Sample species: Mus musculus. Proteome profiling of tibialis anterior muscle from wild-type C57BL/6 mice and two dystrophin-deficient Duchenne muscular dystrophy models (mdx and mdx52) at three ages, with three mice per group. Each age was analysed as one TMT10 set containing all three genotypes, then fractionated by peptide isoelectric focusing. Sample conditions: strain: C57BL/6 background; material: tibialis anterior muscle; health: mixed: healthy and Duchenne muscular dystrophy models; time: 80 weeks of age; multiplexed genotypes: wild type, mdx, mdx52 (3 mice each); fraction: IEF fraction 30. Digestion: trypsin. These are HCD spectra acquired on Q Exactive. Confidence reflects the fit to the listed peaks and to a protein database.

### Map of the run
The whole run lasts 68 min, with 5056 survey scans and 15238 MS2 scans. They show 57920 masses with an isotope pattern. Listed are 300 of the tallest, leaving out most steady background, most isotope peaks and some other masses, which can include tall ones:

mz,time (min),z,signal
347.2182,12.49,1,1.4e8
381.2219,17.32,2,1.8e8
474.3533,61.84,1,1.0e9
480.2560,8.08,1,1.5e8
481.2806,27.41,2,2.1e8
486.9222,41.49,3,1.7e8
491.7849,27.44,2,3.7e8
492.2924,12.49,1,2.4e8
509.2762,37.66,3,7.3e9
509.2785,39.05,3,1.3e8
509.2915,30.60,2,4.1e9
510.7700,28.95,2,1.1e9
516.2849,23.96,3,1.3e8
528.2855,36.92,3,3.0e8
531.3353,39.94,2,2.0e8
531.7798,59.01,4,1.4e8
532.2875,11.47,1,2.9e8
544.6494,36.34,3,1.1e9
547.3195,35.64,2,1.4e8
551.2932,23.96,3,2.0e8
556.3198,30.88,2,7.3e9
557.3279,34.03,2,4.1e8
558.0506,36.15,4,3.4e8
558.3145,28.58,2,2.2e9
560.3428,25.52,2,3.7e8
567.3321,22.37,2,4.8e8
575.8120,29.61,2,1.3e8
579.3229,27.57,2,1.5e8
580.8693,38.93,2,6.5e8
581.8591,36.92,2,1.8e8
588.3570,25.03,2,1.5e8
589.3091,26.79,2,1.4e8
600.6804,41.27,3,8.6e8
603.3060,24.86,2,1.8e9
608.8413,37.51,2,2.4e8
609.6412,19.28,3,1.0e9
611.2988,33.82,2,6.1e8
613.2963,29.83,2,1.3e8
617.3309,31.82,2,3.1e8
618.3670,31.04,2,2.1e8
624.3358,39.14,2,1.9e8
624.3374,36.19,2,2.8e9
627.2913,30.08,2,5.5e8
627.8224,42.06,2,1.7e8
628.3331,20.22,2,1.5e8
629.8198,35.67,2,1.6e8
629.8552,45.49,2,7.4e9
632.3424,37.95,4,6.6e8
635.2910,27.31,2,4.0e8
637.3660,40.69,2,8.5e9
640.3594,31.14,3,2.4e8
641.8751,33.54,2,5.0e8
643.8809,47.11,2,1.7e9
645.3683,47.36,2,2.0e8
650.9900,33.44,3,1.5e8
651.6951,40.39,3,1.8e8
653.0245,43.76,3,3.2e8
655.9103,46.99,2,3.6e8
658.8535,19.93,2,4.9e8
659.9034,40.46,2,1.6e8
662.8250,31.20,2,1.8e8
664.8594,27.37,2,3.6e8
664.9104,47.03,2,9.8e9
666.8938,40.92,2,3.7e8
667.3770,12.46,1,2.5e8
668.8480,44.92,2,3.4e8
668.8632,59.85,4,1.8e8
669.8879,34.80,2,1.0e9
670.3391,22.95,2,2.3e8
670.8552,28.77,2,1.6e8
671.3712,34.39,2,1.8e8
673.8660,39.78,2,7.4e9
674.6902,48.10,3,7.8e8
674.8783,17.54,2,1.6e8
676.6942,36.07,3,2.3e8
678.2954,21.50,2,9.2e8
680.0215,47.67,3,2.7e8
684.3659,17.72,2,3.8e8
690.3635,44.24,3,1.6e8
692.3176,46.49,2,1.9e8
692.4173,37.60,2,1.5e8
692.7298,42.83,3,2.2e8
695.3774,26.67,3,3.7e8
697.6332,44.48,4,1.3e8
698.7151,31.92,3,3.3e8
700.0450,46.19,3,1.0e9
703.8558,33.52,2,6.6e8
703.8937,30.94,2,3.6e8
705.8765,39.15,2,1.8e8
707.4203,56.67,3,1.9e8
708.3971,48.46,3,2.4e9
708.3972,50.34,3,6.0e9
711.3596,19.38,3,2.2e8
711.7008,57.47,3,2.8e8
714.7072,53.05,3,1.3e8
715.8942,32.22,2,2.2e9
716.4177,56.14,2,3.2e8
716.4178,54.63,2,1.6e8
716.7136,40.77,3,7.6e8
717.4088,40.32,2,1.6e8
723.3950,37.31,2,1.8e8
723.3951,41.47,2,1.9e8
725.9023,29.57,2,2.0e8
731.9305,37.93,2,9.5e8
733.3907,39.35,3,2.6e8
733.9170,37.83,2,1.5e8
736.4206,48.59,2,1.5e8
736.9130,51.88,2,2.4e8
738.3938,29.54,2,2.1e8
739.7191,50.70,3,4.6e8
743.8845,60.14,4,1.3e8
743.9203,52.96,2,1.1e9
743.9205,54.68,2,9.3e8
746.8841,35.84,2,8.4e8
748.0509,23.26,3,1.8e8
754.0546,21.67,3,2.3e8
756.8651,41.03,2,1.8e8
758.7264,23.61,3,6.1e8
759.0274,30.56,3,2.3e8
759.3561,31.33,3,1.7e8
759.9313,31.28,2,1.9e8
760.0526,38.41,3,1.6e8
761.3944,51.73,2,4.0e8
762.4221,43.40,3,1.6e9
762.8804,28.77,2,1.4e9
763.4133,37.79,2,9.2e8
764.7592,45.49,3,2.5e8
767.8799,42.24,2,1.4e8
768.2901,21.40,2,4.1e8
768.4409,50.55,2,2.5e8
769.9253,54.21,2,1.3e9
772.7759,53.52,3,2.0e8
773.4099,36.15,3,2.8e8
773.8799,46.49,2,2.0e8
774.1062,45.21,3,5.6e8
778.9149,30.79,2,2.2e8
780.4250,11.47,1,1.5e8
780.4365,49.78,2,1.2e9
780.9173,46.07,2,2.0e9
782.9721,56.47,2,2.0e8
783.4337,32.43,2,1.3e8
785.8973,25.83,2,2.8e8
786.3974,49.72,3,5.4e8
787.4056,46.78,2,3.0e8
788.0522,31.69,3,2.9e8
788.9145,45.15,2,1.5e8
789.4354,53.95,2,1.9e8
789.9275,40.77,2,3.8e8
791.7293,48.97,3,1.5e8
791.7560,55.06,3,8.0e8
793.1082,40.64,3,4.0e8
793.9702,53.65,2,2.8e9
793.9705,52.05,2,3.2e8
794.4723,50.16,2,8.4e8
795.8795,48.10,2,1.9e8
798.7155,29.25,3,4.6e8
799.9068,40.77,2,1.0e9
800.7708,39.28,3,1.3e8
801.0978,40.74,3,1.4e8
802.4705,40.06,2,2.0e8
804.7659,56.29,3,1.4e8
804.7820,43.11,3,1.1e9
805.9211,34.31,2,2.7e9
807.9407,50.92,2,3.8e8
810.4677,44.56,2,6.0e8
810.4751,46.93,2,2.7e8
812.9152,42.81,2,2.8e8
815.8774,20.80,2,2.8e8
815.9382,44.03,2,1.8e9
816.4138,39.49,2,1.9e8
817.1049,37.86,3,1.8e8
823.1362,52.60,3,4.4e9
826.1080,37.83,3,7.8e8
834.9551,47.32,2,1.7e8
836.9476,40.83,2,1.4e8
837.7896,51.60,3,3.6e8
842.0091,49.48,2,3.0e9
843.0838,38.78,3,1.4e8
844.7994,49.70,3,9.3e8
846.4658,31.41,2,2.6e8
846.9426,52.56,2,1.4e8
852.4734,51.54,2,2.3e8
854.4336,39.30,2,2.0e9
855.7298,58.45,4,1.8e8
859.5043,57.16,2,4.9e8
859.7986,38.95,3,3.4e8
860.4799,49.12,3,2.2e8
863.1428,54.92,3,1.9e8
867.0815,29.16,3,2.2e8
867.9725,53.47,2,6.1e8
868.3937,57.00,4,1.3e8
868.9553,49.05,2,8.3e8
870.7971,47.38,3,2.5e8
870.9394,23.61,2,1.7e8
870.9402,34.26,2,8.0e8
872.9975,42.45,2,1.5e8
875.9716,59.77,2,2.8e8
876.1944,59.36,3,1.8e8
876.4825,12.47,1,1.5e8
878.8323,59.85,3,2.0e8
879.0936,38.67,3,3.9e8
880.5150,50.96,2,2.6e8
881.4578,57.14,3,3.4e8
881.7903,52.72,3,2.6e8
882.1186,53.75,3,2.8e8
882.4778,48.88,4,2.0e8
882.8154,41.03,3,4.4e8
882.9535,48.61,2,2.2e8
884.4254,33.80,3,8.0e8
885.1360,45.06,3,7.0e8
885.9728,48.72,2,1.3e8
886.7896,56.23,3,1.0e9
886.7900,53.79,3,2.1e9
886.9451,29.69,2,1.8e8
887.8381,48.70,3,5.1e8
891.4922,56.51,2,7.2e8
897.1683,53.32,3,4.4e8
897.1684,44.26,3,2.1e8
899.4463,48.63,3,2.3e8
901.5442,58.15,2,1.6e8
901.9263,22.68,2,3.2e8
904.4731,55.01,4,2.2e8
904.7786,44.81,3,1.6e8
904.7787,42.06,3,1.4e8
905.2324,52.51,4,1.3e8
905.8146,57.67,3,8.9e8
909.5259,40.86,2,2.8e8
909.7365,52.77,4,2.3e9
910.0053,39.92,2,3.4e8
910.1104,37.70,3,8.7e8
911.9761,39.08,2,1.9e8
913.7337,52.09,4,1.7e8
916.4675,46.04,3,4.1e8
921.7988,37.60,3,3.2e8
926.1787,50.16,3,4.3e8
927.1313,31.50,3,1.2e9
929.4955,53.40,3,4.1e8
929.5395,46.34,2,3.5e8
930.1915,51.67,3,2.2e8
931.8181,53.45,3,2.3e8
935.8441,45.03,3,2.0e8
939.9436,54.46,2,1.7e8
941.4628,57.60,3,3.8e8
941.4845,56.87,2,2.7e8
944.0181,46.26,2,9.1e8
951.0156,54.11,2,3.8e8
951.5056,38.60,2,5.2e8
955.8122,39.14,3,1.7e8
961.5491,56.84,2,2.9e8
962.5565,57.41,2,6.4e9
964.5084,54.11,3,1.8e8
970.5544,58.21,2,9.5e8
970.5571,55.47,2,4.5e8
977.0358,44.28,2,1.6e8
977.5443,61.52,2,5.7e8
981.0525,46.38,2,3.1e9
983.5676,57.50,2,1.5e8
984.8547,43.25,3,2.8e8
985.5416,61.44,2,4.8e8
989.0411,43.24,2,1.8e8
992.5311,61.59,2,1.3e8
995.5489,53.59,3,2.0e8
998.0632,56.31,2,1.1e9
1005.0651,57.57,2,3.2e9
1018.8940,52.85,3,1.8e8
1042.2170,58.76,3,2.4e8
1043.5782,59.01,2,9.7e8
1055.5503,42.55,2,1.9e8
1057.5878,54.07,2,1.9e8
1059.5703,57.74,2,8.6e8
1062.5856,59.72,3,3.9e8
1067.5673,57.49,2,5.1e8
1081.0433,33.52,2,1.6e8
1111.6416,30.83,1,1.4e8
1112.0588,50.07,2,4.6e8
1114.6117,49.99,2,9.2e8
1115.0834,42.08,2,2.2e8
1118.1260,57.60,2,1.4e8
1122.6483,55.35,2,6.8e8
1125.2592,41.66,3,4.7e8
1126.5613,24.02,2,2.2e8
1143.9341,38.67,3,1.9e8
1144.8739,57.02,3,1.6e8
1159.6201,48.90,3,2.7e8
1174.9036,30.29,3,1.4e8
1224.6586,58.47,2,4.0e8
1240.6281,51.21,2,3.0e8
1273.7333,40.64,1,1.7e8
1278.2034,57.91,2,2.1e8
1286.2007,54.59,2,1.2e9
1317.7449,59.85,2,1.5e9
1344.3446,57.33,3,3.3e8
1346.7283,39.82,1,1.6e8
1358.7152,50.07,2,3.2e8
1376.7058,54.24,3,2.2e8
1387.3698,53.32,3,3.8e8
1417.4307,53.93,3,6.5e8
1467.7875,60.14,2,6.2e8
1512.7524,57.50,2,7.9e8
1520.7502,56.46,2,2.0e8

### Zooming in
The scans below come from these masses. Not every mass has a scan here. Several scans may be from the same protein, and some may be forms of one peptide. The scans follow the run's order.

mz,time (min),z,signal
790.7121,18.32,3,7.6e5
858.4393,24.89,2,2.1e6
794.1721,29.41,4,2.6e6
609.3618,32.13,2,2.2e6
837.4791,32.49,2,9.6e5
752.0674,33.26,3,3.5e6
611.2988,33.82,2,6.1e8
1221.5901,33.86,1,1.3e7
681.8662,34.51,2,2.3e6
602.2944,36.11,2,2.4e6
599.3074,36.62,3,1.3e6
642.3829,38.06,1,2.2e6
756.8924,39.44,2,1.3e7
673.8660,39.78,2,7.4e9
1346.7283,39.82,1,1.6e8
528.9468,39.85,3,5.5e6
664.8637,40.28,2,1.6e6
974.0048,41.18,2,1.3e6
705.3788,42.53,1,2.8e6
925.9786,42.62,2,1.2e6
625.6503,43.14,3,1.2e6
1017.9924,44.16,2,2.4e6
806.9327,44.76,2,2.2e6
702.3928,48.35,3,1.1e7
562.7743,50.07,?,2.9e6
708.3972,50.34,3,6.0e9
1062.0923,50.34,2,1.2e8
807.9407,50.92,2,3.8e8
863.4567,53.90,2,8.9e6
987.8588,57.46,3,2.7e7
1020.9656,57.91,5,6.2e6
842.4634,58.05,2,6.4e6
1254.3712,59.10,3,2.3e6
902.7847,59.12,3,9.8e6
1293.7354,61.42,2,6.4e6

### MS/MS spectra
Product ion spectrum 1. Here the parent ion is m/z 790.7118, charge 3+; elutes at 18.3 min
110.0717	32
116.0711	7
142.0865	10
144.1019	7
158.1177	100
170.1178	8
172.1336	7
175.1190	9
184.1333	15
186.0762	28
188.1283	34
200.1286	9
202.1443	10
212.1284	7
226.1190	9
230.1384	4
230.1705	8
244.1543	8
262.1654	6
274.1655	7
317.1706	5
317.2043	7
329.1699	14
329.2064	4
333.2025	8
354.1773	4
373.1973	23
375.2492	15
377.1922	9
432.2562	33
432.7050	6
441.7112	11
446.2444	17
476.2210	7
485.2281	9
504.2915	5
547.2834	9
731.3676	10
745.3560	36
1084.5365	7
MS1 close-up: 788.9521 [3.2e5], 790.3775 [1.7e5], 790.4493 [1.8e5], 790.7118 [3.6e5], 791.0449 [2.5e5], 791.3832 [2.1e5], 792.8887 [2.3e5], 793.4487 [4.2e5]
Possible identities:
1) [TMT6plex]-SEPSDHSTQSPQQPSN[Deamidated]GSLR at M+1: more likely than not, 65%
From: Tight junction protein 1 (Tjp1, P39447), if the peptide is right
Marked peaks: 175.1190 [y1] | 432.2562 [y4] | 547.2834 [y5] | 731.3676 [y7] | 1084.5365 [y10] | 317.2043 [b1] | 446.2444 [b2] | 745.3560 [b5] | 441.7112 [b6++] | 485.2281 [b7++] | 432.7050 [b6-H2O++] | 476.2210 [b7-H2O++] | 354.1773 [int PQQ] | 110.0717 [immonium H] | 230.1705 [intact tag]

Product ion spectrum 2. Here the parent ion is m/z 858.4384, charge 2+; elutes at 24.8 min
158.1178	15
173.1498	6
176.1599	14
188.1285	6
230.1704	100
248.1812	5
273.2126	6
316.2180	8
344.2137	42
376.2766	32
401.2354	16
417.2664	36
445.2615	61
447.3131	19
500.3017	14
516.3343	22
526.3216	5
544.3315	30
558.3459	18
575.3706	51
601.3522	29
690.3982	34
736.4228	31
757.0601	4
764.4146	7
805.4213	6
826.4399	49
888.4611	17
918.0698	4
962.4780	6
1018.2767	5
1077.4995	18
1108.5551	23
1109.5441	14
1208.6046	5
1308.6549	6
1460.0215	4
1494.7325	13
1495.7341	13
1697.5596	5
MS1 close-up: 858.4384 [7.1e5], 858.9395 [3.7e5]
Possible identities:
1) [TMT6plex]-NTVGYM[Oxidation]DDQAK[TMT6plex]: almost certain, 99%
From: Collagen alpha-2(V) chain (Col5a2, Q3U962)
Marked peaks: 376.2766 [y1] | 447.3131 [y2] | 575.3706 [y3] | 690.3982 [y4] | 805.4213 [y5] | 344.2137 [b1] | 445.2615 [b2] | 544.3315 [b3] | 601.3522 [b4] | 764.4146 [b5] | 558.3459 [y3-NH3] | 888.4611 [y6-CH4SO] | 1108.5551 [y8-CH4SO] | 526.3216 [b3-H2O] | 962.4780 [b7-CH4SO] | 1077.4995 [b8-CH4SO] | 316.2180 [a1] | 417.2664 [a2] | 516.3343 [a3] | 736.4228 [a5] | 826.4399 [p-CH4SO++] | 230.1704 [intact tag]

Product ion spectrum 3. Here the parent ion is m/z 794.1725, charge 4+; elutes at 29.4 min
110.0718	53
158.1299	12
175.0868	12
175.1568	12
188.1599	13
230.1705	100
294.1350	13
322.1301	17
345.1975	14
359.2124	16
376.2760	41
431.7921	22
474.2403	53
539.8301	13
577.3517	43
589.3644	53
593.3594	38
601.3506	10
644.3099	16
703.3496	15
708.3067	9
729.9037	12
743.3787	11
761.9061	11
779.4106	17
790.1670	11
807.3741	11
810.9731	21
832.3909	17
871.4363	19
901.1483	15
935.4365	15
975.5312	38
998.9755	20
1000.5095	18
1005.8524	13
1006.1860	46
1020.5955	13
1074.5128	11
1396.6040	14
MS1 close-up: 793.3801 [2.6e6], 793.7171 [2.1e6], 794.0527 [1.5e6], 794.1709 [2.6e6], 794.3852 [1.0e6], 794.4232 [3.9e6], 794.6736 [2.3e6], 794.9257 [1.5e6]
Possible identities:
1) [TMT6plex]-EDTQETSFNDK[TMT6plex]QDVSEK[TMT6plex]EK[TMT6plex]: almost certain, 99%
From: Neutrophilic granule protein (Ngp, O08692)
Marked peaks: 376.2760 [y1] | 431.7921 [y3++] | 539.8301 [y5++] | 589.3644 [y6++] | 593.3594 [y9+++] | 359.2124 [b1] | 474.2403 [b2] | 703.3496 [b4] | 832.3909 [b5] | 1396.6040 [b10] | 998.9755 [b13++] | 601.3506 [int DK[TMT6plex]Q] | 230.1705 [intact tag]

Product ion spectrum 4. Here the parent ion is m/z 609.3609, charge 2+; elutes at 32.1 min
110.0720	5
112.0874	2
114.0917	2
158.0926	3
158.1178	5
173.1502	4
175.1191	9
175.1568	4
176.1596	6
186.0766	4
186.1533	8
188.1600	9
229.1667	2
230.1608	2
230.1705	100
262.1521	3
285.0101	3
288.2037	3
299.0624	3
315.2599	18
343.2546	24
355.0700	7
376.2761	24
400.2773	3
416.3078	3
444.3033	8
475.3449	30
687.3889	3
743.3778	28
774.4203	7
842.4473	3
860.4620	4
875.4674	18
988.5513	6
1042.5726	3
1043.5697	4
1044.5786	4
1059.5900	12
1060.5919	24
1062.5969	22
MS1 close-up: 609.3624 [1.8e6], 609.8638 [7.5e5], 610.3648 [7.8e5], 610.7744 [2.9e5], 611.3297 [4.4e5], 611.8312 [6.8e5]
Possible identities:
1) [TMT6plex]-LTSD[Dehydrated]DVK[TMT6plex]: about even, 45%
2) [TMT6plex]-LTSDD[Dehydrated]VK[TMT6plex]: about even, 45%
The site of the modification is ambiguous.
From: Small ribosomal subunit protein uS15 (Rps13, P62301)
Marked peaks, taking the likeliest candidate: 376.2761 [y1] | 475.3449 [y2] | 687.3889 [y4] | 774.4203 [y5] | 875.4674 [y6] | 343.2546 [b1] | 444.3033 [b2] | 743.3778 [b5] | 842.4473 [b6] | 315.2599 [a1] | 416.3078 [a2] | 230.1705 [intact tag]

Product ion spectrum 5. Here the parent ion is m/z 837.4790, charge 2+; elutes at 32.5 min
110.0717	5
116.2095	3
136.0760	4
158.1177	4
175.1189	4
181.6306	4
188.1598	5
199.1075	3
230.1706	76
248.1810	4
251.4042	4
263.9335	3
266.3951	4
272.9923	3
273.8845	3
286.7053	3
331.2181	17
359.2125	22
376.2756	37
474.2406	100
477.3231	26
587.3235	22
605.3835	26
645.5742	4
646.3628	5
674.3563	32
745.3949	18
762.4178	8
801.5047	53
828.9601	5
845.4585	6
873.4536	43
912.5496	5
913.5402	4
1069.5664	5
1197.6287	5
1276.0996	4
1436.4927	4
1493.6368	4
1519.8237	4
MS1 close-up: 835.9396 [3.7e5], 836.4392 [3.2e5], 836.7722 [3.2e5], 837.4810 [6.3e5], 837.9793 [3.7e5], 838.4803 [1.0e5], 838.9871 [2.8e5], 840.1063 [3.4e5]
Possible identities:
1) [TMT6plex]-EDLSAQPVQTK[TMT6plex]: almost certain, 99%
From: Tight junction protein 1 (Tjp1, P39447)
Marked peaks: 376.2756 [y1] | 477.3231 [y2] | 605.3835 [y3] | 801.5047 [y5] | 359.2125 [b1] | 474.2406 [b2] | 587.3235 [b3] | 674.3563 [b4] | 745.3949 [b5] | 873.4536 [b6] | 1069.5664 [b8] | 1197.6287 [b9] | 331.2181 [a1] | 646.3628 [a4] | 845.4585 [a6] | 828.9601 [p-NH3++] | 230.1706 [intact tag]

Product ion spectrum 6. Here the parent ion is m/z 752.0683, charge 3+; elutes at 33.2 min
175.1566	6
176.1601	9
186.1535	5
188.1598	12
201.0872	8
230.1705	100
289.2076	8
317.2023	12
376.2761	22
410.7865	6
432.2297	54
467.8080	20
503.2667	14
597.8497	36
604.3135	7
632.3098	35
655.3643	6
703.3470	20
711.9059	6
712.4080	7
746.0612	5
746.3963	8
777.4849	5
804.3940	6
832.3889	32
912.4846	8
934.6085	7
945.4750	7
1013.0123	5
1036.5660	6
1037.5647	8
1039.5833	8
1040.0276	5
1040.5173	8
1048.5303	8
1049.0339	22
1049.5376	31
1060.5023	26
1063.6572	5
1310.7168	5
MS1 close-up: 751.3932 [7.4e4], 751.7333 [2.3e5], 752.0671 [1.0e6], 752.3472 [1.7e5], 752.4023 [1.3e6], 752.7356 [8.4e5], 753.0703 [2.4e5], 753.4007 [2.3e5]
Possible identities:
1) [TMT6plex]-SDAEAEIDMENSK[TMT6plex]K[TMT6plex]: almost certain, 99%
From: Talin-2 (Tln2, Q71LX4)
Marked peaks: 376.2761 [y1] | 410.7865 [y3++] | 934.6085 [y4] | 467.8080 [y4++] | 1063.6572 [y5] | 597.8497 [y6++] | 655.3643 [y7++] | 711.9059 [y8++] | 317.2023 [b1] | 432.2297 [b2] | 503.2667 [b3] | 632.3098 [b4] | 703.3470 [b5] | 832.3889 [b6] | 945.4750 [b7] | 1060.5023 [b8] | 289.2076 [a1] | 604.3135 [a4] | 804.3940 [a6] | 746.0612 [p-H2O+++] | 746.3963 [p-NH3+++] | 201.0872 [int AE] | 230.1705 [intact tag] | 712.4080 [y8++ iso1]

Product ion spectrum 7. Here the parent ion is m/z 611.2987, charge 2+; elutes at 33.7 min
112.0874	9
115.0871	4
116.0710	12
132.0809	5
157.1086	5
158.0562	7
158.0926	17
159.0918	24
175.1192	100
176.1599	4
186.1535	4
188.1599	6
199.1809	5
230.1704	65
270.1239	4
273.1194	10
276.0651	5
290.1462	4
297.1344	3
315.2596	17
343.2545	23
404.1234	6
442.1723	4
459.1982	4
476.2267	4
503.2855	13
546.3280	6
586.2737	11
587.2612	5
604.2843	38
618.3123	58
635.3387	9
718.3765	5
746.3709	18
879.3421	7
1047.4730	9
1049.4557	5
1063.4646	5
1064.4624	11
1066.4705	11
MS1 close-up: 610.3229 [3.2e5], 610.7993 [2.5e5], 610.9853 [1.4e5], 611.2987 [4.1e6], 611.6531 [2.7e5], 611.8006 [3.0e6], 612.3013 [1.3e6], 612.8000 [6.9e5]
Possible identities:
1) [TMT6plex]-IC[Carbamidomethyl]DQWDR: almost certain, 99%
From: Alpha-actinin-2 (Actn2, Q9JI91)
Marked peaks: 175.1192 [y1] | 290.1462 [y2] | 476.2267 [y3] | 604.2843 [y4] | 879.3421 [y6] | 343.2545 [b1] | 503.2855 [b2] | 618.3123 [b3] | 746.3709 [b4] | 1047.4730 [b6] | 157.1086 [y1-H2O] | 158.0926 [y1-NH3] | 273.1194 [y2-NH3] | 459.1982 [y3-NH3] | 586.2737 [y4-H2O] | 587.2612 [y4-NH3] | 315.2596 [a1] | 718.3765 [a4] | 276.0651 [int C[Carbamidomethyl]D] | 404.1234 [int C[Carbamidomethyl]DQ] | 112.0874 [immonium R-NH3] | 159.0918 [immonium W] | 230.1704 [intact tag]

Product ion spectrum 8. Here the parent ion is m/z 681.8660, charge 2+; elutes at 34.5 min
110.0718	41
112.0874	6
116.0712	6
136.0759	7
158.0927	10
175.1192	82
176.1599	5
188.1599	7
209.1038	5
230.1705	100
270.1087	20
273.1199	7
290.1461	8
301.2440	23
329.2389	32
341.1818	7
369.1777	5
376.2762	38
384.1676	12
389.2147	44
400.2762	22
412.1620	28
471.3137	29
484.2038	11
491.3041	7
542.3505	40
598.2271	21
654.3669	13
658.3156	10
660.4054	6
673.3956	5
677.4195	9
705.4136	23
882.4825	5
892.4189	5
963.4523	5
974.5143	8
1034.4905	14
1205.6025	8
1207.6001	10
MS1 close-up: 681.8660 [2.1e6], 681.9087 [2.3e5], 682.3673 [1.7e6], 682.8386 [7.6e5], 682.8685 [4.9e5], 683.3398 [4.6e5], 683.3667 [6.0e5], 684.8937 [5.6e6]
Possible identities: no reliable match

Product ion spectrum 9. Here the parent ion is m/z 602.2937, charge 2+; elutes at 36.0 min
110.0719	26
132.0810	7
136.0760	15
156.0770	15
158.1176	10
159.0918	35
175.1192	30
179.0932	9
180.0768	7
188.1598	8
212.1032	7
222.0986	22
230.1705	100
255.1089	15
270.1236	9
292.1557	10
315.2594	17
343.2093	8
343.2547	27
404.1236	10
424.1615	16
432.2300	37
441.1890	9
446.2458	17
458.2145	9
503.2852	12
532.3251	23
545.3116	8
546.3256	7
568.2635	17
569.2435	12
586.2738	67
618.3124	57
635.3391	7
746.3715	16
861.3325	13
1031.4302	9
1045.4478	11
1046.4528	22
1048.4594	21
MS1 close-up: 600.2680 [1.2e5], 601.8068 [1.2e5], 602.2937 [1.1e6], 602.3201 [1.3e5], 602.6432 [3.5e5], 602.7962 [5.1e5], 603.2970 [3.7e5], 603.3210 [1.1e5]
Relative to scan 7, the neutral mass is about 18.01 Da lighter. Shared peaks include that scan's b1, b2, b3, b4 and y1. Moved by the same mass: scan 7's y3 to 458.2145, y4 to 586.2738, y6 to 861.3325.
Possible identities:
1) [TMT6plex]-IC[Carbamidomethyl]DQWD[Dehydrated]R: highly likely, 90%
From: Alpha-actinin-2 (Actn2, Q9JI91)
Marked peaks: 175.1192 [y1] | 458.2145 [y3] | 586.2738 [y4] | 861.3325 [y6] | 343.2547 [b1] | 503.2852 [b2] | 618.3124 [b3] | 746.3715 [b4] | 255.1089 [y2-NH3] | 441.1890 [y3-NH3] | 568.2635 [y4-H2O] | 569.2435 [y4-NH3] | 315.2594 [a1] | 404.1236 [int C[Carbamidomethyl]DQ] | 159.0918 [immonium W] | 230.1705 [intact tag]

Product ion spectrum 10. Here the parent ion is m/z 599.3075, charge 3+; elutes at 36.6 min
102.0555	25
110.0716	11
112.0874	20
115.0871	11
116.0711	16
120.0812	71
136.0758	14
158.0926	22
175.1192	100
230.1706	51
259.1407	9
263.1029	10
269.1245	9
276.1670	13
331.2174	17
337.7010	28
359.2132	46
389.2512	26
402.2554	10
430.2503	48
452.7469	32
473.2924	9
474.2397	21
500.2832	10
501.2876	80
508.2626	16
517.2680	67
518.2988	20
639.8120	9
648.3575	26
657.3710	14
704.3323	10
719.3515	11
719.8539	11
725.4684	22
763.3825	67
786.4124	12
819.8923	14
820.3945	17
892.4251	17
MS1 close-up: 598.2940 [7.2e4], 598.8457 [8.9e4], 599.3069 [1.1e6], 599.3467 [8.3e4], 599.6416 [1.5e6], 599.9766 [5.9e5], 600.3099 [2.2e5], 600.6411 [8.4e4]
Possible identities:
1) [TMT6plex]-EAAFDETERELTR: almost certain, 99%
From: Antiviral innate immune response receptor RIG-I (Rigi, Q6Q899)
Marked peaks: 175.1192 [y1] | 276.1670 [y2] | 389.2512 [y3] | 518.2988 [y4] | 337.7010 [y5++] | 452.7469 [y7++] | 517.2680 [y8++] | 719.3515 [y12++] | 359.2132 [b1] | 430.2503 [b2] | 501.2876 [b3] | 648.3575 [b4] | 763.3825 [b5] | 892.4251 [b6] | 639.8120 [b9++] | 704.3323 [b10++] | 158.0926 [y1-NH3] | 259.1407 [y2-NH3] | 500.2832 [y4-H2O] | 657.3710 [y5-NH3] | 786.4124 [y6-NH3] | 508.2626 [y8-H2O++] | 331.2174 [a1] | 402.2554 [a2] | 473.2924 [a3] | 263.1029 [int FD] | 102.0555 [immonium E] | 112.0874 [immonium R-NH3] | 120.0812 [immonium F] | 230.1706 [intact tag] | 719.8539 [y12++ iso1]

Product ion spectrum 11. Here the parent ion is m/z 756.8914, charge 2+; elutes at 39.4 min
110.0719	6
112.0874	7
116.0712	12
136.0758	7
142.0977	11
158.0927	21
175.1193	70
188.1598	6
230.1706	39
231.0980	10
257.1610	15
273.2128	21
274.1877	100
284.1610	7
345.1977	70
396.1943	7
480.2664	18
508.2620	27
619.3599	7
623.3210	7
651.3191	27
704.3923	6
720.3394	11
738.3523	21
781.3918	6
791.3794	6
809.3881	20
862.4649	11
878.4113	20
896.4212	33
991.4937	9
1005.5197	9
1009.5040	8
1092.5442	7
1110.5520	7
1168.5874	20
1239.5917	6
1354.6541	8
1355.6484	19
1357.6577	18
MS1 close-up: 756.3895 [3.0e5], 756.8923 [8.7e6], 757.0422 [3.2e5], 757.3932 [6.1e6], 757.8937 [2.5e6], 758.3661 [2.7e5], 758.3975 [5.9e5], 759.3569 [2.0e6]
Possible identities:
1) [TMT6plex]-DYESATLTEVR: almost certain, 99%
From: a variant or close relative of Alpha-actinin-2 (Actn2, Q9JI91)
Marked peaks: 175.1193 [y1] | 274.1877 [y2] | 1005.5197 [y9] | 1168.5874 [y10] | 345.1977 [b1] | 508.2620 [b2] | 896.4212 [b6] | 1009.5040 [b7] | 1110.5520 [b8] | 1239.5917 [b9] | 158.0927 [y1-NH3] | 257.1610 [y2-NH3] | 878.4113 [b6-H2O] | 991.4937 [b7-H2O] | 1092.5442 [b8-H2O] | 480.2664 [a2] | 231.0980 [int TE] | 112.0874 [immonium R-NH3] | 136.0758 [immonium Y] | 230.1706 [intact tag]

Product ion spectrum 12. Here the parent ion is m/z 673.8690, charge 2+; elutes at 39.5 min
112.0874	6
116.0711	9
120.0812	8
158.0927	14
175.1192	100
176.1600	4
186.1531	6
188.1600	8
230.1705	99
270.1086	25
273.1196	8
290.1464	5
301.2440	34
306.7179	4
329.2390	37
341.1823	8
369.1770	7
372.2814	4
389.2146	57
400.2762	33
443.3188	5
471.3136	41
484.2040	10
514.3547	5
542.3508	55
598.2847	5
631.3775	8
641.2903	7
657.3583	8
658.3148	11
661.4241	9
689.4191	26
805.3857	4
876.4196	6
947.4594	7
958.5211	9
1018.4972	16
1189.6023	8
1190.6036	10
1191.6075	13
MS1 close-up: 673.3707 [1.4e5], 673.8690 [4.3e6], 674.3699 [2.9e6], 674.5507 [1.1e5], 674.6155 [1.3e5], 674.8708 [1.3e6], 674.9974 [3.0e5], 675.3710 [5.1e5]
Possible identities:
1) [TMT6plex]-VAAAFPGDVDR: almost certain, 99%
From: Glycogen phosphorylase, muscle form (Pygm, Q9WUB3)
Marked peaks: 175.1192 [y1] | 290.1464 [y2] | 389.2146 [y3] | 658.3148 [y6] | 805.3857 [y7] | 876.4196 [y8] | 947.4594 [y9] | 1018.4972 [y10] | 329.2390 [b1] | 400.2762 [b2] | 471.3136 [b3] | 542.3508 [b4] | 689.4191 [b5] | 958.5211 [b8] | 158.0927 [y1-NH3] | 273.1196 [y2-NH3] | 641.2903 [y6-NH3] | 301.2440 [a1] | 372.2814 [a2] | 443.3188 [a3] | 514.3547 [a4] | 661.4241 [a5] | 270.1086 [int PGD] | 369.1770 [int PGDV] | 484.2040 [int PGDVD] | 112.0874 [immonium R-NH3] | 120.0812 [immonium F] | 230.1705 [intact tag]

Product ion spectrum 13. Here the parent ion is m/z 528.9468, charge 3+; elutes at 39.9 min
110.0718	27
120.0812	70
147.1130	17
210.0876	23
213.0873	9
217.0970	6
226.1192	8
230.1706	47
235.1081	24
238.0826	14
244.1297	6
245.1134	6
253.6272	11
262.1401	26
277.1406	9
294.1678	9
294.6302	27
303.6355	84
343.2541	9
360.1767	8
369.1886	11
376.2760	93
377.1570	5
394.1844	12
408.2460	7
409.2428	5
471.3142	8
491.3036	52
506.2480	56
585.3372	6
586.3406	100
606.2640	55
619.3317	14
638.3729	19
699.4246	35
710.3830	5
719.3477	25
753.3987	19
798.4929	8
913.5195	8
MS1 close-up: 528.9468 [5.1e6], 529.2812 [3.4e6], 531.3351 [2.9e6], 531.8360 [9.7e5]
Possible identities: not identified

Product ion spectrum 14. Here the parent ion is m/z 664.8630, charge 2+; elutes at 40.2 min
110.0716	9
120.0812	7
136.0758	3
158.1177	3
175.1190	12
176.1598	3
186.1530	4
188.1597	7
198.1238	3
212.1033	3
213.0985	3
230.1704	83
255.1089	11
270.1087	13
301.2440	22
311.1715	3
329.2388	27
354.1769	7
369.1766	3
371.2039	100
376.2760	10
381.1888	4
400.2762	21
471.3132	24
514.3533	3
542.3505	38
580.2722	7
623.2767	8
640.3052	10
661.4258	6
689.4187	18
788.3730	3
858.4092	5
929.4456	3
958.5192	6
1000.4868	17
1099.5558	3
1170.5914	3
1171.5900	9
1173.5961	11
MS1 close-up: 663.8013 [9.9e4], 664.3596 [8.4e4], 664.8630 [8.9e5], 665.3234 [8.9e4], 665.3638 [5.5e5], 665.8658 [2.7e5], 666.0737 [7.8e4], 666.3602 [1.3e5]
Against scan 12, the neutral mass is about 18.01 Da lighter. Recurring here: that scan's b1, b2, b3, b4, b5, b8 and y1. Shifted by that mass: scan 12's y3 to 371.2039, y6 to 640.3052, y8 to 858.4092, y9 to 929.4456, y10 to 1000.4868.
Possible identities:
1) [TMT6plex]-VAAAFPGDVD[Dehydrated]R: highly likely, 90%
From: Glycogen phosphorylase, muscle form (Pygm, Q9WUB3)
Marked peaks: 175.1190 [y1] | 371.2039 [y3] | 640.3052 [y6] | 858.4092 [y8] | 929.4456 [y9] | 1000.4868 [y10] | 329.2388 [b1] | 400.2762 [b2] | 471.3132 [b3] | 542.3505 [b4] | 689.4187 [b5] | 958.5192 [b8] | 255.1089 [y2-NH3] | 354.1769 [y3-NH3] | 623.2767 [y6-NH3] | 301.2440 [a1] | 514.3533 [a4] | 661.4258 [a5] | 270.1087 [int PGD] | 369.1766 [int PGDV] | 120.0812 [immonium F] | 230.1704 [intact tag]

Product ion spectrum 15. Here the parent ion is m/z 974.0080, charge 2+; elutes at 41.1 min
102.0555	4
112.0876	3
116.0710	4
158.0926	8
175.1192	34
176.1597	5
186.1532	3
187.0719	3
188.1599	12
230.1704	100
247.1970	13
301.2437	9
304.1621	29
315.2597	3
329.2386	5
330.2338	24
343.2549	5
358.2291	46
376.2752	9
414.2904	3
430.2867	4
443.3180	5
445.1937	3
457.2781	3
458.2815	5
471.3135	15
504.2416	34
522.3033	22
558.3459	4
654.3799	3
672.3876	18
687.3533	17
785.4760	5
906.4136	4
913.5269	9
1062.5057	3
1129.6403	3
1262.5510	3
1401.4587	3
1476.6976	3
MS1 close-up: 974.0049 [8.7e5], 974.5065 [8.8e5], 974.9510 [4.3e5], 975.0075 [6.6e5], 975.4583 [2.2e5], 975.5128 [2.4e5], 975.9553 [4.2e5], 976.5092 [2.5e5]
Possible identities:
1) [TMT6plex]-QISNLQQSISDAEQ[Deamidated]R: almost certain, 99%
From: Keratin, type II cytoskeletal 1 (KRT1, P04264, Homo sapiens) (or a close relative), a common contaminant
Marked peaks: 175.1192 [y1] | 304.1621 [y2] | 504.2416 [y4] | 906.4136 [y8] | 1476.6976 [y13] | 358.2291 [b1] | 471.3135 [b2] | 558.3459 [b3] | 672.3876 [b4] | 785.4760 [b5] | 913.5269 [b6] | 158.0926 [y1-NH3] | 654.3799 [b4-H2O] | 330.2338 [a1] | 443.3180 [a2] | 187.0719 [int DA] | 102.0555 [immonium E] | 112.0876 [immonium R-NH3] | 230.1704 [intact tag]

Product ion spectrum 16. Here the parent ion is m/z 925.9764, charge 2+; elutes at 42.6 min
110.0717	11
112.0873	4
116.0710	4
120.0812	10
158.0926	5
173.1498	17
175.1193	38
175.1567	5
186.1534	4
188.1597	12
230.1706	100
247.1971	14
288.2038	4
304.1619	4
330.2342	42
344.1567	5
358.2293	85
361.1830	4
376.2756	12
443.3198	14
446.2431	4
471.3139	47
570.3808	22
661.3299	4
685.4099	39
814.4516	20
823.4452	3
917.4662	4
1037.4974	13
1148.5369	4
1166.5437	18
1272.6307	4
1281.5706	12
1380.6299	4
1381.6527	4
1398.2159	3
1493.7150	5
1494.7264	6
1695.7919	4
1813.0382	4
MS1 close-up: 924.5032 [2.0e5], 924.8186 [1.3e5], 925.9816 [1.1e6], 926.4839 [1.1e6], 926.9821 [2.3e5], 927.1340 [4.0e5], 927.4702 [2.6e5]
Possible identities:
1) [TMT6plex]-QLVDEFQTSGGVGER: almost certain, 99%
From: Carnitine O-acetyltransferase (Crat, P47934)
Marked peaks: 175.1193 [y1] | 304.1619 [y2] | 361.1830 [y3] | 661.3299 [y7] | 1037.4974 [y10] | 1166.5437 [y11] | 1281.5706 [y12] | 1380.6299 [y13] | 1493.7150 [y14] | 358.2293 [b1] | 471.3139 [b2] | 570.3808 [b3] | 685.4099 [b4] | 814.4516 [b5] | 158.0926 [y1-NH3] | 344.1567 [y3-NH3] | 1148.5369 [y11-H2O] | 330.2342 [a1] | 443.3198 [a2] | 917.4662 [p-NH3++] | 112.0873 [immonium R-NH3] | 120.0812 [immonium F] | 230.1706 [intact tag] | 1494.7264 [y14 iso1]

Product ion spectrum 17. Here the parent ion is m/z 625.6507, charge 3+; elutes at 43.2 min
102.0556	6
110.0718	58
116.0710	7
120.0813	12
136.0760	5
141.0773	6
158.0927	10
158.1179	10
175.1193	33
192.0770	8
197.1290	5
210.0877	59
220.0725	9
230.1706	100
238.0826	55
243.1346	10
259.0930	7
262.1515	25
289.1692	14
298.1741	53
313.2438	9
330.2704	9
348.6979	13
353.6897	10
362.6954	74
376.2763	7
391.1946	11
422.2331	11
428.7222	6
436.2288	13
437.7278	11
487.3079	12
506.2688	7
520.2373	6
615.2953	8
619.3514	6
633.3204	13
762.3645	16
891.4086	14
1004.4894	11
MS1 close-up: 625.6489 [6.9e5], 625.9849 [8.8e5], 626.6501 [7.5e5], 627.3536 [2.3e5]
Possible identities:
1) [TMT6plex]-HK[Succinyl]EFLEELEESR: highly likely, 85%
From: Spectrin beta chain, erythrocytic (Sptb, P15508)
Marked peaks: 175.1193 [y1] | 262.1515 [y2] | 391.1946 [y3] | 520.2373 [y4] | 633.3204 [y5] | 762.3645 [y6] | 891.4086 [y7] | 1004.4894 [y8] | 298.1741 [b2++] | 362.6954 [b3++] | 436.2288 [b4++] | 158.0927 [y1-NH3] | 289.1692 [b2-H2O++] | 353.6897 [b3-H2O++] | 243.1346 [int LE] | 259.0930 [int EE] | 102.0556 [immonium E] | 110.0718 [immonium H] | 120.0813 [immonium F] | 230.1706 [intact tag]

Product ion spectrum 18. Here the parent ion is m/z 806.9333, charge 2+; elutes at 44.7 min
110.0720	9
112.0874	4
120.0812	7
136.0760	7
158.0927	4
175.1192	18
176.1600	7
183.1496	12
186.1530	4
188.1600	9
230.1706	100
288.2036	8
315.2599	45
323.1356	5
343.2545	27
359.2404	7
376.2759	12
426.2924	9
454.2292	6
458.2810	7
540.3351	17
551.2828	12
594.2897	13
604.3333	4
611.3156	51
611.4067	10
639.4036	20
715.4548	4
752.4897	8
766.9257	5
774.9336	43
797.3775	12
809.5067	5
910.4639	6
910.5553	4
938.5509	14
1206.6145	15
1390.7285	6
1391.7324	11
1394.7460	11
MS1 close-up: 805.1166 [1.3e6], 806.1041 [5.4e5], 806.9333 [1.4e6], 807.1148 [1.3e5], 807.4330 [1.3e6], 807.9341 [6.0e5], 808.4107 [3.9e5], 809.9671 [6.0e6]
Possible identities:
1) [TMT6plex]-IM[Oxidation]NVIGEPID[Dehydrated]ER: more likely than not, 75%
2) [TMT6plex]-IM[Oxidation]NVIGEPIDE[Dehydrated]R: less likely, 10%
The site of the modification is ambiguous.
From: ATP synthase F(1) complex catalytic subunit beta, mitochondrial (Atp5f1b, P56480)
Marked peaks, taking the likeliest candidate: 175.1192 [y1] | 611.3156 [y5] | 797.3775 [y7] | 910.4639 [y8] | 343.2545 [b1] | 604.3333 [b3] | 158.0927 [y1-NH3] | 594.2897 [y5-NH3] | 1206.6145 [y11-CH4SO] | 426.2924 [b2-CH4SO] | 540.3351 [b3-CH4SO] | 639.4036 [b4-CH4SO] | 752.4897 [b5-CH4SO] | 809.5067 [b6-CH4SO] | 938.5509 [b7-CH4SO] | 315.2599 [a1] | 774.9336 [p-CH4SO++] | 112.0874 [immonium R-NH3] | 230.1706 [intact tag]

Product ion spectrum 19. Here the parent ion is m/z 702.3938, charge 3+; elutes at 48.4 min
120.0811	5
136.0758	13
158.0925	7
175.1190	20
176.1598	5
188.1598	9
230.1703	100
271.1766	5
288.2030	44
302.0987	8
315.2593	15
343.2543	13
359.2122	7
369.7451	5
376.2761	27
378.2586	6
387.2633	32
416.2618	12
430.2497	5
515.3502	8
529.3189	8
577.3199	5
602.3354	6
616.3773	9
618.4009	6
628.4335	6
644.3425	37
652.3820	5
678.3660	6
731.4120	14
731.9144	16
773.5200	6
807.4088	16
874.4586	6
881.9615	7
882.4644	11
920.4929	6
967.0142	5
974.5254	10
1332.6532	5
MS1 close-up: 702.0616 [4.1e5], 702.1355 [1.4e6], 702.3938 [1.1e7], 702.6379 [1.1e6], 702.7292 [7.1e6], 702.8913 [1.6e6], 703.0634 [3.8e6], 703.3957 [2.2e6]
Possible identities:
1) [TMT6plex]-IGEDYISD[Dehydrated]LDQLRK[TMT6plex]: about even, 40%
2) [TMT6plex]-IGEDYISDLD[Dehydrated]QLRK[TMT6plex]: about even, 40%
3) [TMT6plex]-IGEDYIS[Dehydrated]DLDQLRK[TMT6plex]: less likely, 10%
The site of the modification is ambiguous.
From: Glycogen phosphorylase, muscle form (Pygm, Q9WUB3)
Marked peaks, taking the likeliest candidate: 376.2761 [y1] | 773.5200 [y4] | 387.2633 [y4++] | 731.4120 [y10++] | 881.9615 [y13++] | 343.2543 [b1] | 529.3189 [b3] | 644.3425 [b4] | 807.4088 [b5] | 920.4929 [b6] | 1332.6532 [b10] | 515.3502 [y2-NH3] | 628.4335 [y3-NH3] | 315.2593 [a1] | 302.0987 [int GED] | 136.0758 [immonium Y] | 230.1703 [intact tag] | 731.9144 [y10++ iso1] | 882.4644 [y13++ iso1]

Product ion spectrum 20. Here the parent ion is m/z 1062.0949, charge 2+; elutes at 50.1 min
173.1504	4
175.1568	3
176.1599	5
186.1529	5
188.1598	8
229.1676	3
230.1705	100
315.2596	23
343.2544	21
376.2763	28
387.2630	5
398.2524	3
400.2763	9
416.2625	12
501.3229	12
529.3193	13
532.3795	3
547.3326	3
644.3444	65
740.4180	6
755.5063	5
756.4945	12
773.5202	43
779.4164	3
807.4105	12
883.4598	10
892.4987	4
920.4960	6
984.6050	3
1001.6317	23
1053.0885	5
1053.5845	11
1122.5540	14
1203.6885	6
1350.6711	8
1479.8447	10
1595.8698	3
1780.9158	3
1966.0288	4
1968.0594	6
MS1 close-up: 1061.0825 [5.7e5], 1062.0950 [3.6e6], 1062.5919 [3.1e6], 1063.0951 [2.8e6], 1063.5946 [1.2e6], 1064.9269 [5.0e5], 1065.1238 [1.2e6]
Possible identities:
1) [TMT6plex]-IGEDYISDLDQLRK[TMT6plex]: almost certain, 99%
From: Glycogen phosphorylase, muscle form (Pygm, Q9WUB3)
Marked peaks: 376.2763 [y1] | 532.3795 [y2] | 773.5202 [y4] | 1001.6317 [y6] | 1203.6885 [y8] | 1479.8447 [y10] | 740.4180 [y10++] | 1780.9158 [y13] | 343.2544 [b1] | 400.2763 [b2] | 529.3193 [b3] | 644.3444 [b4] | 807.4105 [b5] | 920.4960 [b6] | 1122.5540 [b8] | 1350.6711 [b10] | 755.5063 [y4-H2O] | 756.4945 [y4-NH3] | 984.6050 [y6-NH3] | 315.2596 [a1] | 501.3229 [a3] | 779.4164 [a5] | 892.4987 [a6] | 1053.0885 [p-H2O++] | 1053.5845 [p-NH3++] | 398.2524 [int QLR] | 230.1705 [intact tag]

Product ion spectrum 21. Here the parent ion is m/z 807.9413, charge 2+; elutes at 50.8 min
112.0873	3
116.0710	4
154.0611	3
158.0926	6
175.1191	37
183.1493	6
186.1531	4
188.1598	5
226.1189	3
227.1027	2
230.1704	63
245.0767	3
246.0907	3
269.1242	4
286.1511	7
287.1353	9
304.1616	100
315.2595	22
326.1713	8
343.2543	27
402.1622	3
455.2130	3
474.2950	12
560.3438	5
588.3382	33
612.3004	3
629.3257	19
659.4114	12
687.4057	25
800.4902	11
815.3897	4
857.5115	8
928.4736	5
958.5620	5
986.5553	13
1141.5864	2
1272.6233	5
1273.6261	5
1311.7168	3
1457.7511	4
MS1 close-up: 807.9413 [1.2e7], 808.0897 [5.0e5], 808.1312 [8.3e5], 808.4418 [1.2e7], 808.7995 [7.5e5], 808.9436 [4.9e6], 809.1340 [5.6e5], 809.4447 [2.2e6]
Possible identities:
1) [TMT6plex]-IMNVIGEPIDER: almost certain, 99%
From: ATP synthase F(1) complex catalytic subunit beta, mitochondrial (Atp5f1b, P56480)
Marked peaks: 175.1191 [y1] | 304.1616 [y2] | 629.3257 [y5] | 815.3897 [y7] | 928.4736 [y8] | 1141.5864 [y10] | 1272.6233 [y11] | 343.2543 [b1] | 474.2950 [b2] | 588.3382 [b3] | 687.4057 [b4] | 800.4902 [b5] | 857.5115 [b6] | 986.5553 [b7] | 1311.7168 [b10] | 158.0926 [y1-NH3] | 286.1511 [y2-H2O] | 287.1353 [y2-NH3] | 402.1622 [y3-NH3] | 612.3004 [y5-NH3] | 315.2595 [a1] | 560.3438 [a3] | 659.4114 [a4] | 958.5620 [a7] | 227.1027 [int EP] | 245.0767 [int DE] | 246.0907 [int MN] | 326.1713 [int PID] | 455.2130 [int EPID] | 112.0873 [immonium R-NH3] | 230.1704 [intact tag] | 1273.6261 [y11 iso1]

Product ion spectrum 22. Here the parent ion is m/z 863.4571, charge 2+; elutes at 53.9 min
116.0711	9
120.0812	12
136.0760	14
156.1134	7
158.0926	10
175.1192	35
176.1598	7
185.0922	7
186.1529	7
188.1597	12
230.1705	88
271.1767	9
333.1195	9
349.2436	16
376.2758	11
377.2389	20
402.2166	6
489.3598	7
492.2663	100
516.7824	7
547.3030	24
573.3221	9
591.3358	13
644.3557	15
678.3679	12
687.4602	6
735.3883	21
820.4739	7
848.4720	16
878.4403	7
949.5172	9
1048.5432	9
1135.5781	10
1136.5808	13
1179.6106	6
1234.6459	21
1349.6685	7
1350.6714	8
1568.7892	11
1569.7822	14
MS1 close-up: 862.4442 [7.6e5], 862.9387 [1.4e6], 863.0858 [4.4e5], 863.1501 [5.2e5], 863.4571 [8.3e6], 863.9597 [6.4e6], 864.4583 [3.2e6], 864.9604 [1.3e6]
Possible identities:
1) [TMT6plex]-FDVSGLTTEQMLR: almost certain, 99%
From: Exopolyphosphatase PRUNE1 (Prune1, Q8BIW1)
Marked peaks: 175.1192 [y1] | 547.3030 [y4] | 878.4403 [y7] | 1048.5432 [y9] | 1135.5781 [y10] | 1234.6459 [y11] | 1349.6685 [y12] | 377.2389 [b1] | 492.2663 [b2] | 591.3358 [b3] | 678.3679 [b4] | 735.3883 [b5] | 848.4720 [b6] | 949.5172 [b7] | 1179.6106 [b9] | 158.0926 [y1-NH3] | 271.1767 [y2-NH3] | 402.2166 [y3-NH3] | 573.3221 [b3-H2O] | 349.2436 [a1] | 820.4739 [a6] | 120.0812 [immonium F] | 230.1705 [intact tag] | 1136.5808 [y10 iso1] | 1350.6714 [y12 iso1]

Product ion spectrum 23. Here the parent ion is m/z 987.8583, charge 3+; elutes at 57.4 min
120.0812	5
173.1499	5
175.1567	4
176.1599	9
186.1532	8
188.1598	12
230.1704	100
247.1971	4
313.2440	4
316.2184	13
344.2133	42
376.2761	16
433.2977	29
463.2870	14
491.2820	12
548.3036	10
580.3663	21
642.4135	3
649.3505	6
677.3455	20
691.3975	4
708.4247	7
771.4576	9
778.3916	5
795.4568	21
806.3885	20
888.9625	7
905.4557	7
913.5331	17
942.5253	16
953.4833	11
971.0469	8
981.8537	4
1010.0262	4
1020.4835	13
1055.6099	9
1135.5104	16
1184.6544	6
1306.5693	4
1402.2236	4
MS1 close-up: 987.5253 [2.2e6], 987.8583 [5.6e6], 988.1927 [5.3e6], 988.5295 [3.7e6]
Possible identities:
1) [TMT6plex]-NFGEEVDDGNLK[TMT6plex]ELFSQFGK[TMT6plex] at M+1: almost certain, 99%
From: Polyadenylate-binding protein (Pabpc4, Q6PHQ9)
Marked peaks: 376.2761 [y1] | 433.2977 [y2] | 580.3663 [y3] | 708.4247 [y4] | 795.4568 [y5] | 942.5253 [y6] | 1055.6099 [y7] | 1184.6544 [y8] | 771.4576 [y9++] | 913.5331 [y12++] | 971.0469 [y13++] | 344.2133 [b1] | 491.2820 [b2] | 548.3036 [b3] | 677.3455 [b4] | 806.3885 [b5] | 905.4557 [b6] | 1020.4835 [b7] | 1135.5104 [b8] | 1306.5693 [b10] | 888.9625 [b12++] | 953.4833 [b13++] | 1010.0262 [b14++] | 691.3975 [y4-NH3] | 316.2184 [a1] | 463.2870 [a2] | 649.3505 [a4] | 778.3916 [a5] | 981.8537 [p-NH3+++] | 642.4135 [int GNLK[TMT6plex]] | 120.0812 [immonium F] | 230.1704 [intact tag]

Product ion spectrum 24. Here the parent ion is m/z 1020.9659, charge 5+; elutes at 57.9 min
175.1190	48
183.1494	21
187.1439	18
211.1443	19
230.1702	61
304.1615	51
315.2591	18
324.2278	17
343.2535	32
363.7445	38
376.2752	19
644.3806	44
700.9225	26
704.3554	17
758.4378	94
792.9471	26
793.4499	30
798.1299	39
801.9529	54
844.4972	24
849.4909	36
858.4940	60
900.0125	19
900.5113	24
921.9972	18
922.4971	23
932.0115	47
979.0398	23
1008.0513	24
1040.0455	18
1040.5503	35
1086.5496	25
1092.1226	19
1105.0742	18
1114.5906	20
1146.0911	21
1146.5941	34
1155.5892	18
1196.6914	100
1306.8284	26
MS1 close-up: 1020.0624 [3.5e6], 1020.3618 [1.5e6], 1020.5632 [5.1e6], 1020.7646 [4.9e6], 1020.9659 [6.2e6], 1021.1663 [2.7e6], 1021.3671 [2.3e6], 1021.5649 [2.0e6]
Possible identities:
1) [TMT6plex]-LLESK[TMT6plex]EELDSLM[Oxidation]TDETIANVPILILGNK[TMT6plex]IDRPEAISEER at M+3: highly likely, 85%
From: Small COPII coat GTPase SAR1B (Sar1b, Q9CQC9)
Marked peaks: 175.1190 [y1] | 304.1615 [y2] | 704.3554 [y6] | 1086.5496 [y9] | 921.9972 [y14++] | 1196.6914 [y19++] | 798.1299 [y19+++] | 343.2535 [b1] | 644.3806 [b7++] | 700.9225 [b8++] | 758.4378 [b9++] | 801.9529 [b10++] | 858.4940 [b11++] | 932.0115 [b12++] | 1040.0455 [b14++] | 792.9471 [b10-H2O++] | 849.4909 [b11-H2O++] | 1146.0911 [b16-H2O++] | 315.2591 [a1] | 183.1494 [int PI-CO] | 211.1443 [int PI] | 324.2278 [int PIL] | 230.1702 [intact tag] | 793.4499 [b10-H2O++ iso1] | 922.4971 [y14++ iso1] | 1040.5503 [b14++ iso1] | 1146.5941 [b16-H2O++ iso1]

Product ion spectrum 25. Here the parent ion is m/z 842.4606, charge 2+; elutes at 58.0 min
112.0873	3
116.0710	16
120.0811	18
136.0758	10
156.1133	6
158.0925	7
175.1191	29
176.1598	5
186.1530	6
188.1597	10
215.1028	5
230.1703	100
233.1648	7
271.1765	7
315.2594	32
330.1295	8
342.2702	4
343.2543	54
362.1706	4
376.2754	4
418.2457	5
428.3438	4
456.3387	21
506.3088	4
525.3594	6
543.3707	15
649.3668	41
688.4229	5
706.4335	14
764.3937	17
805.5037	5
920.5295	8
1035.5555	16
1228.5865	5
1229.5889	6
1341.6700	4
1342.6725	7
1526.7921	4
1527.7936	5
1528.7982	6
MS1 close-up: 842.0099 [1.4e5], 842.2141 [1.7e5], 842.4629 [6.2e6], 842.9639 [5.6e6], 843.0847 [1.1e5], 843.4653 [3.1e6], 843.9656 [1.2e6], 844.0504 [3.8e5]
Possible identities:
1) [TMT6plex]-LLSYVDDE[Methyl]AFIR: highly likely, 90%
From: Glycogen phosphorylase, muscle form (Pygm, Q9WUB3)
Marked peaks: 175.1191 [y1] | 506.3088 [y4] | 649.3668 [y5] | 764.3937 [y6] | 1228.5865 [y10] | 1341.6700 [y11] | 343.2543 [b1] | 456.3387 [b2] | 543.3707 [b3] | 706.4335 [b4] | 805.5037 [b5] | 920.5295 [b6] | 1035.5555 [b7] | 158.0925 [y1-NH3] | 271.1765 [y2-NH3] | 418.2457 [y3-NH3] | 525.3594 [b3-H2O] | 688.4229 [b4-H2O] | 315.2594 [a1] | 428.3438 [a2] | 215.1028 [int VD] | 330.1295 [int VDD] | 362.1706 [int E[Methyl]AF] | 112.0873 [immonium R-NH3] | 120.0811 [immonium F] | 136.0758 [immonium Y] | 230.1703 [intact tag] | 1229.5889 [y10 iso1] | 1342.6725 [y11 iso1]

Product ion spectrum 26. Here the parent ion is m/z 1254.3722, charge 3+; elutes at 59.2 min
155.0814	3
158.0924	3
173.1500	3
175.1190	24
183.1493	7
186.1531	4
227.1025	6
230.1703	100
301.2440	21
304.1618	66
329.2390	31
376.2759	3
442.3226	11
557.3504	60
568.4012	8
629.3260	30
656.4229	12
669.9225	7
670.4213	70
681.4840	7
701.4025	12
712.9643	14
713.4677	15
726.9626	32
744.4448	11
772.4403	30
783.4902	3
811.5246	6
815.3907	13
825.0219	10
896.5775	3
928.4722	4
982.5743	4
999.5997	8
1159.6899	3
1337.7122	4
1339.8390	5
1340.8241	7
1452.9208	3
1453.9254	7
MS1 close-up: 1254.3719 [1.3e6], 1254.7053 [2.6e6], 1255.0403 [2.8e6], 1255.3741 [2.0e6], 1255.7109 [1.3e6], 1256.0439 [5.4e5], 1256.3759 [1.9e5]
Compared with scan 21, the neutral mass is about 2146.23 Da heavier. Recurring here: scan 21's y1, y2, y5, y7 and y8.
Possible identities:
1) [TMT6plex]-VLDSGAPIK[TMT6plex]IPVGPETLGRIM[Oxidation]N[Deamidated]VIGEPIDER: about even, 50%
2) [TMT6plex]-VLDSGAPIK[TMT6plex]IPVGPETLGRIM[Oxidation]NVIGEPIDER at M+1: less likely, 30%
The 1 Da shift has two readings: isotope or deamidation.
From: ATP synthase F(1) complex catalytic subunit beta, mitochondrial (Atp5f1b, P56480)
Marked peaks, taking the likeliest candidate: 175.1190 [y1] | 304.1618 [y2] | 629.3260 [y5] | 815.3907 [y7] | 928.4722 [y8] | 329.2390 [b1] | 442.3226 [b2] | 557.3504 [b3] | 701.4025 [b5] | 772.4403 [b6] | 982.5743 [b8] | 1339.8390 [b9] | 670.4213 [b9++] | 1452.9208 [b10] | 726.9626 [b10++] | 825.0219 [b12++] | 158.0924 [y1-NH3] | 301.2440 [a1] | 744.4448 [a6] | 155.0814 [int GP] | 227.1025 [int PE] | 568.4012 [int PIK[TMT6plex]] | 681.4840 [int PIK[TMT6plex]I] | 230.1703 [intact tag]

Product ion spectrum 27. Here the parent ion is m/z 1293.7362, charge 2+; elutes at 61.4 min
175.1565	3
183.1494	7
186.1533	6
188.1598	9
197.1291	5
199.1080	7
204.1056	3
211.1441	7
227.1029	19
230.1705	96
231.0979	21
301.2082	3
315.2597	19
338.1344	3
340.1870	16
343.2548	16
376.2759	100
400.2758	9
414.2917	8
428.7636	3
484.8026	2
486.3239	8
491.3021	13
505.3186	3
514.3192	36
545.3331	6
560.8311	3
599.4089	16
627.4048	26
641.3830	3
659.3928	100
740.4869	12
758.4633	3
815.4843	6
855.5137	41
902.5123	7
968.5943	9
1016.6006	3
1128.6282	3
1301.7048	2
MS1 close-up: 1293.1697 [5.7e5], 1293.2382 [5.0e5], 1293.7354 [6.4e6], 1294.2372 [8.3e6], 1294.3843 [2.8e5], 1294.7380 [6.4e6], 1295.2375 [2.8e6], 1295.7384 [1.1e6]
Possible identities:
1) [TMT6plex]-IGNILDLC[Carbamidomethyl]TALSALSGVPADK[TMT6plex]: almost certain, 99%
From: Ubiquitin carboxyl-terminal hydrolase 15 (Usp15, Q8R5H1)
Marked peaks: 376.2759 [y1] | 491.3021 [y2] | 659.3928 [y4] | 758.4633 [y5] | 815.4843 [y6] | 902.5123 [y7] | 343.2548 [b1] | 400.2758 [b2] | 514.3192 [b3] | 627.4048 [b4] | 740.4869 [b5] | 855.5137 [b6] | 968.5943 [b7] | 1128.6282 [b8] | 641.3830 [y4-H2O] | 315.2597 [a1] | 486.3239 [a3] | 599.4089 [a4] | 197.1291 [int VP] | 230.1705 [intact tag]

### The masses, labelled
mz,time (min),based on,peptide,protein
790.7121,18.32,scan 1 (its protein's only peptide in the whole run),[TMT6plex]-SEPSDHSTQSPQQPSN[Deamidated]GSLR at M+1 (uncertain),"Tjp1, if the peptide is right (rests on one peptide)"
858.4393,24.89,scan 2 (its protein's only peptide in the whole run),[TMT6plex]-NTVGYM[Oxidation]DDQAK[TMT6plex],Col5a2 (rests on one peptide)
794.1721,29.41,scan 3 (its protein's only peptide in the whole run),[TMT6plex]-EDTQETSFNDK[TMT6plex]QDVSEK[TMT6plex]EK[TMT6plex],Ngp (rests on one peptide)
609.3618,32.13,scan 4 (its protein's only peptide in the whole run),[TMT6plex]-LTSD[Dehydrated]DVK[TMT6plex] (site uncertain),Rps13 (rests on one peptide)
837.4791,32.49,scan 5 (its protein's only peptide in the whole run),[TMT6plex]-EDLSAQPVQTK[TMT6plex],Tjp1 (rests on one peptide)
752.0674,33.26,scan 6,[TMT6plex]-SDAEAEIDMENSK[TMT6plex]K[TMT6plex],Tln2
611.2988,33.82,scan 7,[TMT6plex]-IC[Carbamidomethyl]DQWDR,Actn2
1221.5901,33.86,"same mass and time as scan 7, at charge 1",[TMT6plex]-IC[Carbamidomethyl]DQWDR,Actn2
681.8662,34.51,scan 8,unlabelled,-
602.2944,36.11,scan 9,[TMT6plex]-IC[Carbamidomethyl]DQWD[Dehydrated]R,Actn2
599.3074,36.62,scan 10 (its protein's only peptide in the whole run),[TMT6plex]-EAAFDETERELTR,Rigi (rests on one peptide)
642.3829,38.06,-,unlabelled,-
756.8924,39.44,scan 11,[TMT6plex]-DYESATLTEVR,a variant or close relative of Actn2
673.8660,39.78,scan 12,[TMT6plex]-VAAAFPGDVDR,Pygm
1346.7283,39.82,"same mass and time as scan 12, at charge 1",[TMT6plex]-VAAAFPGDVDR,Pygm
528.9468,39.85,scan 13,unlabelled,-
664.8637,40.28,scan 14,[TMT6plex]-VAAAFPGDVD[Dehydrated]R,Pygm
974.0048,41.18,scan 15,[TMT6plex]-QISNLQQSISDAEQ[Deamidated]R,"KRT1 of Homo sapiens (or a close relative), a contaminant"
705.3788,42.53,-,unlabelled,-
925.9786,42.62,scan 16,[TMT6plex]-QLVDEFQTSGGVGER,Crat
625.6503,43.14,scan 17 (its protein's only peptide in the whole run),[TMT6plex]-HK[Succinyl]EFLEELEESR,Sptb (rests on one peptide)
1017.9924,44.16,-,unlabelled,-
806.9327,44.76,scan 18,[TMT6plex]-IM[Oxidation]NVIGEPID[Dehydrated]ER (site uncertain),Atp5f1b
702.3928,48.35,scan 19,[TMT6plex]-IGEDYISD[Dehydrated]LDQLRK[TMT6plex] (site uncertain),Pygm
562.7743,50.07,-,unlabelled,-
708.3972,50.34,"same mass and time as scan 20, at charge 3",[TMT6plex]-IGEDYISDLDQLRK[TMT6plex],Pygm
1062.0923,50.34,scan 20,[TMT6plex]-IGEDYISDLDQLRK[TMT6plex],Pygm
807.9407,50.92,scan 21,[TMT6plex]-IMNVIGEPIDER,Atp5f1b
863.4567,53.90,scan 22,[TMT6plex]-FDVSGLTTEQMLR,Prune1
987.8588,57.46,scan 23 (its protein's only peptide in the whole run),[TMT6plex]-NFGEEVDDGNLK[TMT6plex]ELFSQFGK[TMT6plex] at M+1,Pabpc4 (rests on one peptide)
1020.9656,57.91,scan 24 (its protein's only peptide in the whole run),[TMT6plex]-LLESK[TMT6plex]EELDSLM[Oxidation]TDETIANVPILILGNK[TMT6plex]IDRPEAISEER at M+3,Sar1b (rests on one peptide)
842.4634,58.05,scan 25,[TMT6plex]-LLSYVDDE[Methyl]AFIR,Pygm
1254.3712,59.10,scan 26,[TMT6plex]-VLDSGAPIK[TMT6plex]IPVGPETLGRIM[Oxidation]N[Deamidated]VIGEPIDER (uncertain),Atp5f1b
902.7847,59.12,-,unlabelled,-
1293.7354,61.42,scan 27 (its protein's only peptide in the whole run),[TMT6plex]-IGNILDLC[Carbamidomethyl]TALSALSGVPADK[TMT6plex],Usp15 (rests on one peptide)

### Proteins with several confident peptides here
- Scans 7, 9 and 11: 2 peptides of Alpha-actinin-2 (Actn2, Q9JI91) or of its close relatives.
- Scans 12, 14, 19, 20 and 25: 3 peptides of Glycogen phosphorylase, muscle form (Pygm, Q9WUB3). These scans cover residues 415-425 and 508-533 of its 842 residues.
- Scans 18, 21 and 26: 2 peptides of ATP synthase F(1) complex catalytic subunit beta, mitochondrial (Atp5f1b, P56480). These scans cover residues 125-155 of its 529 residues.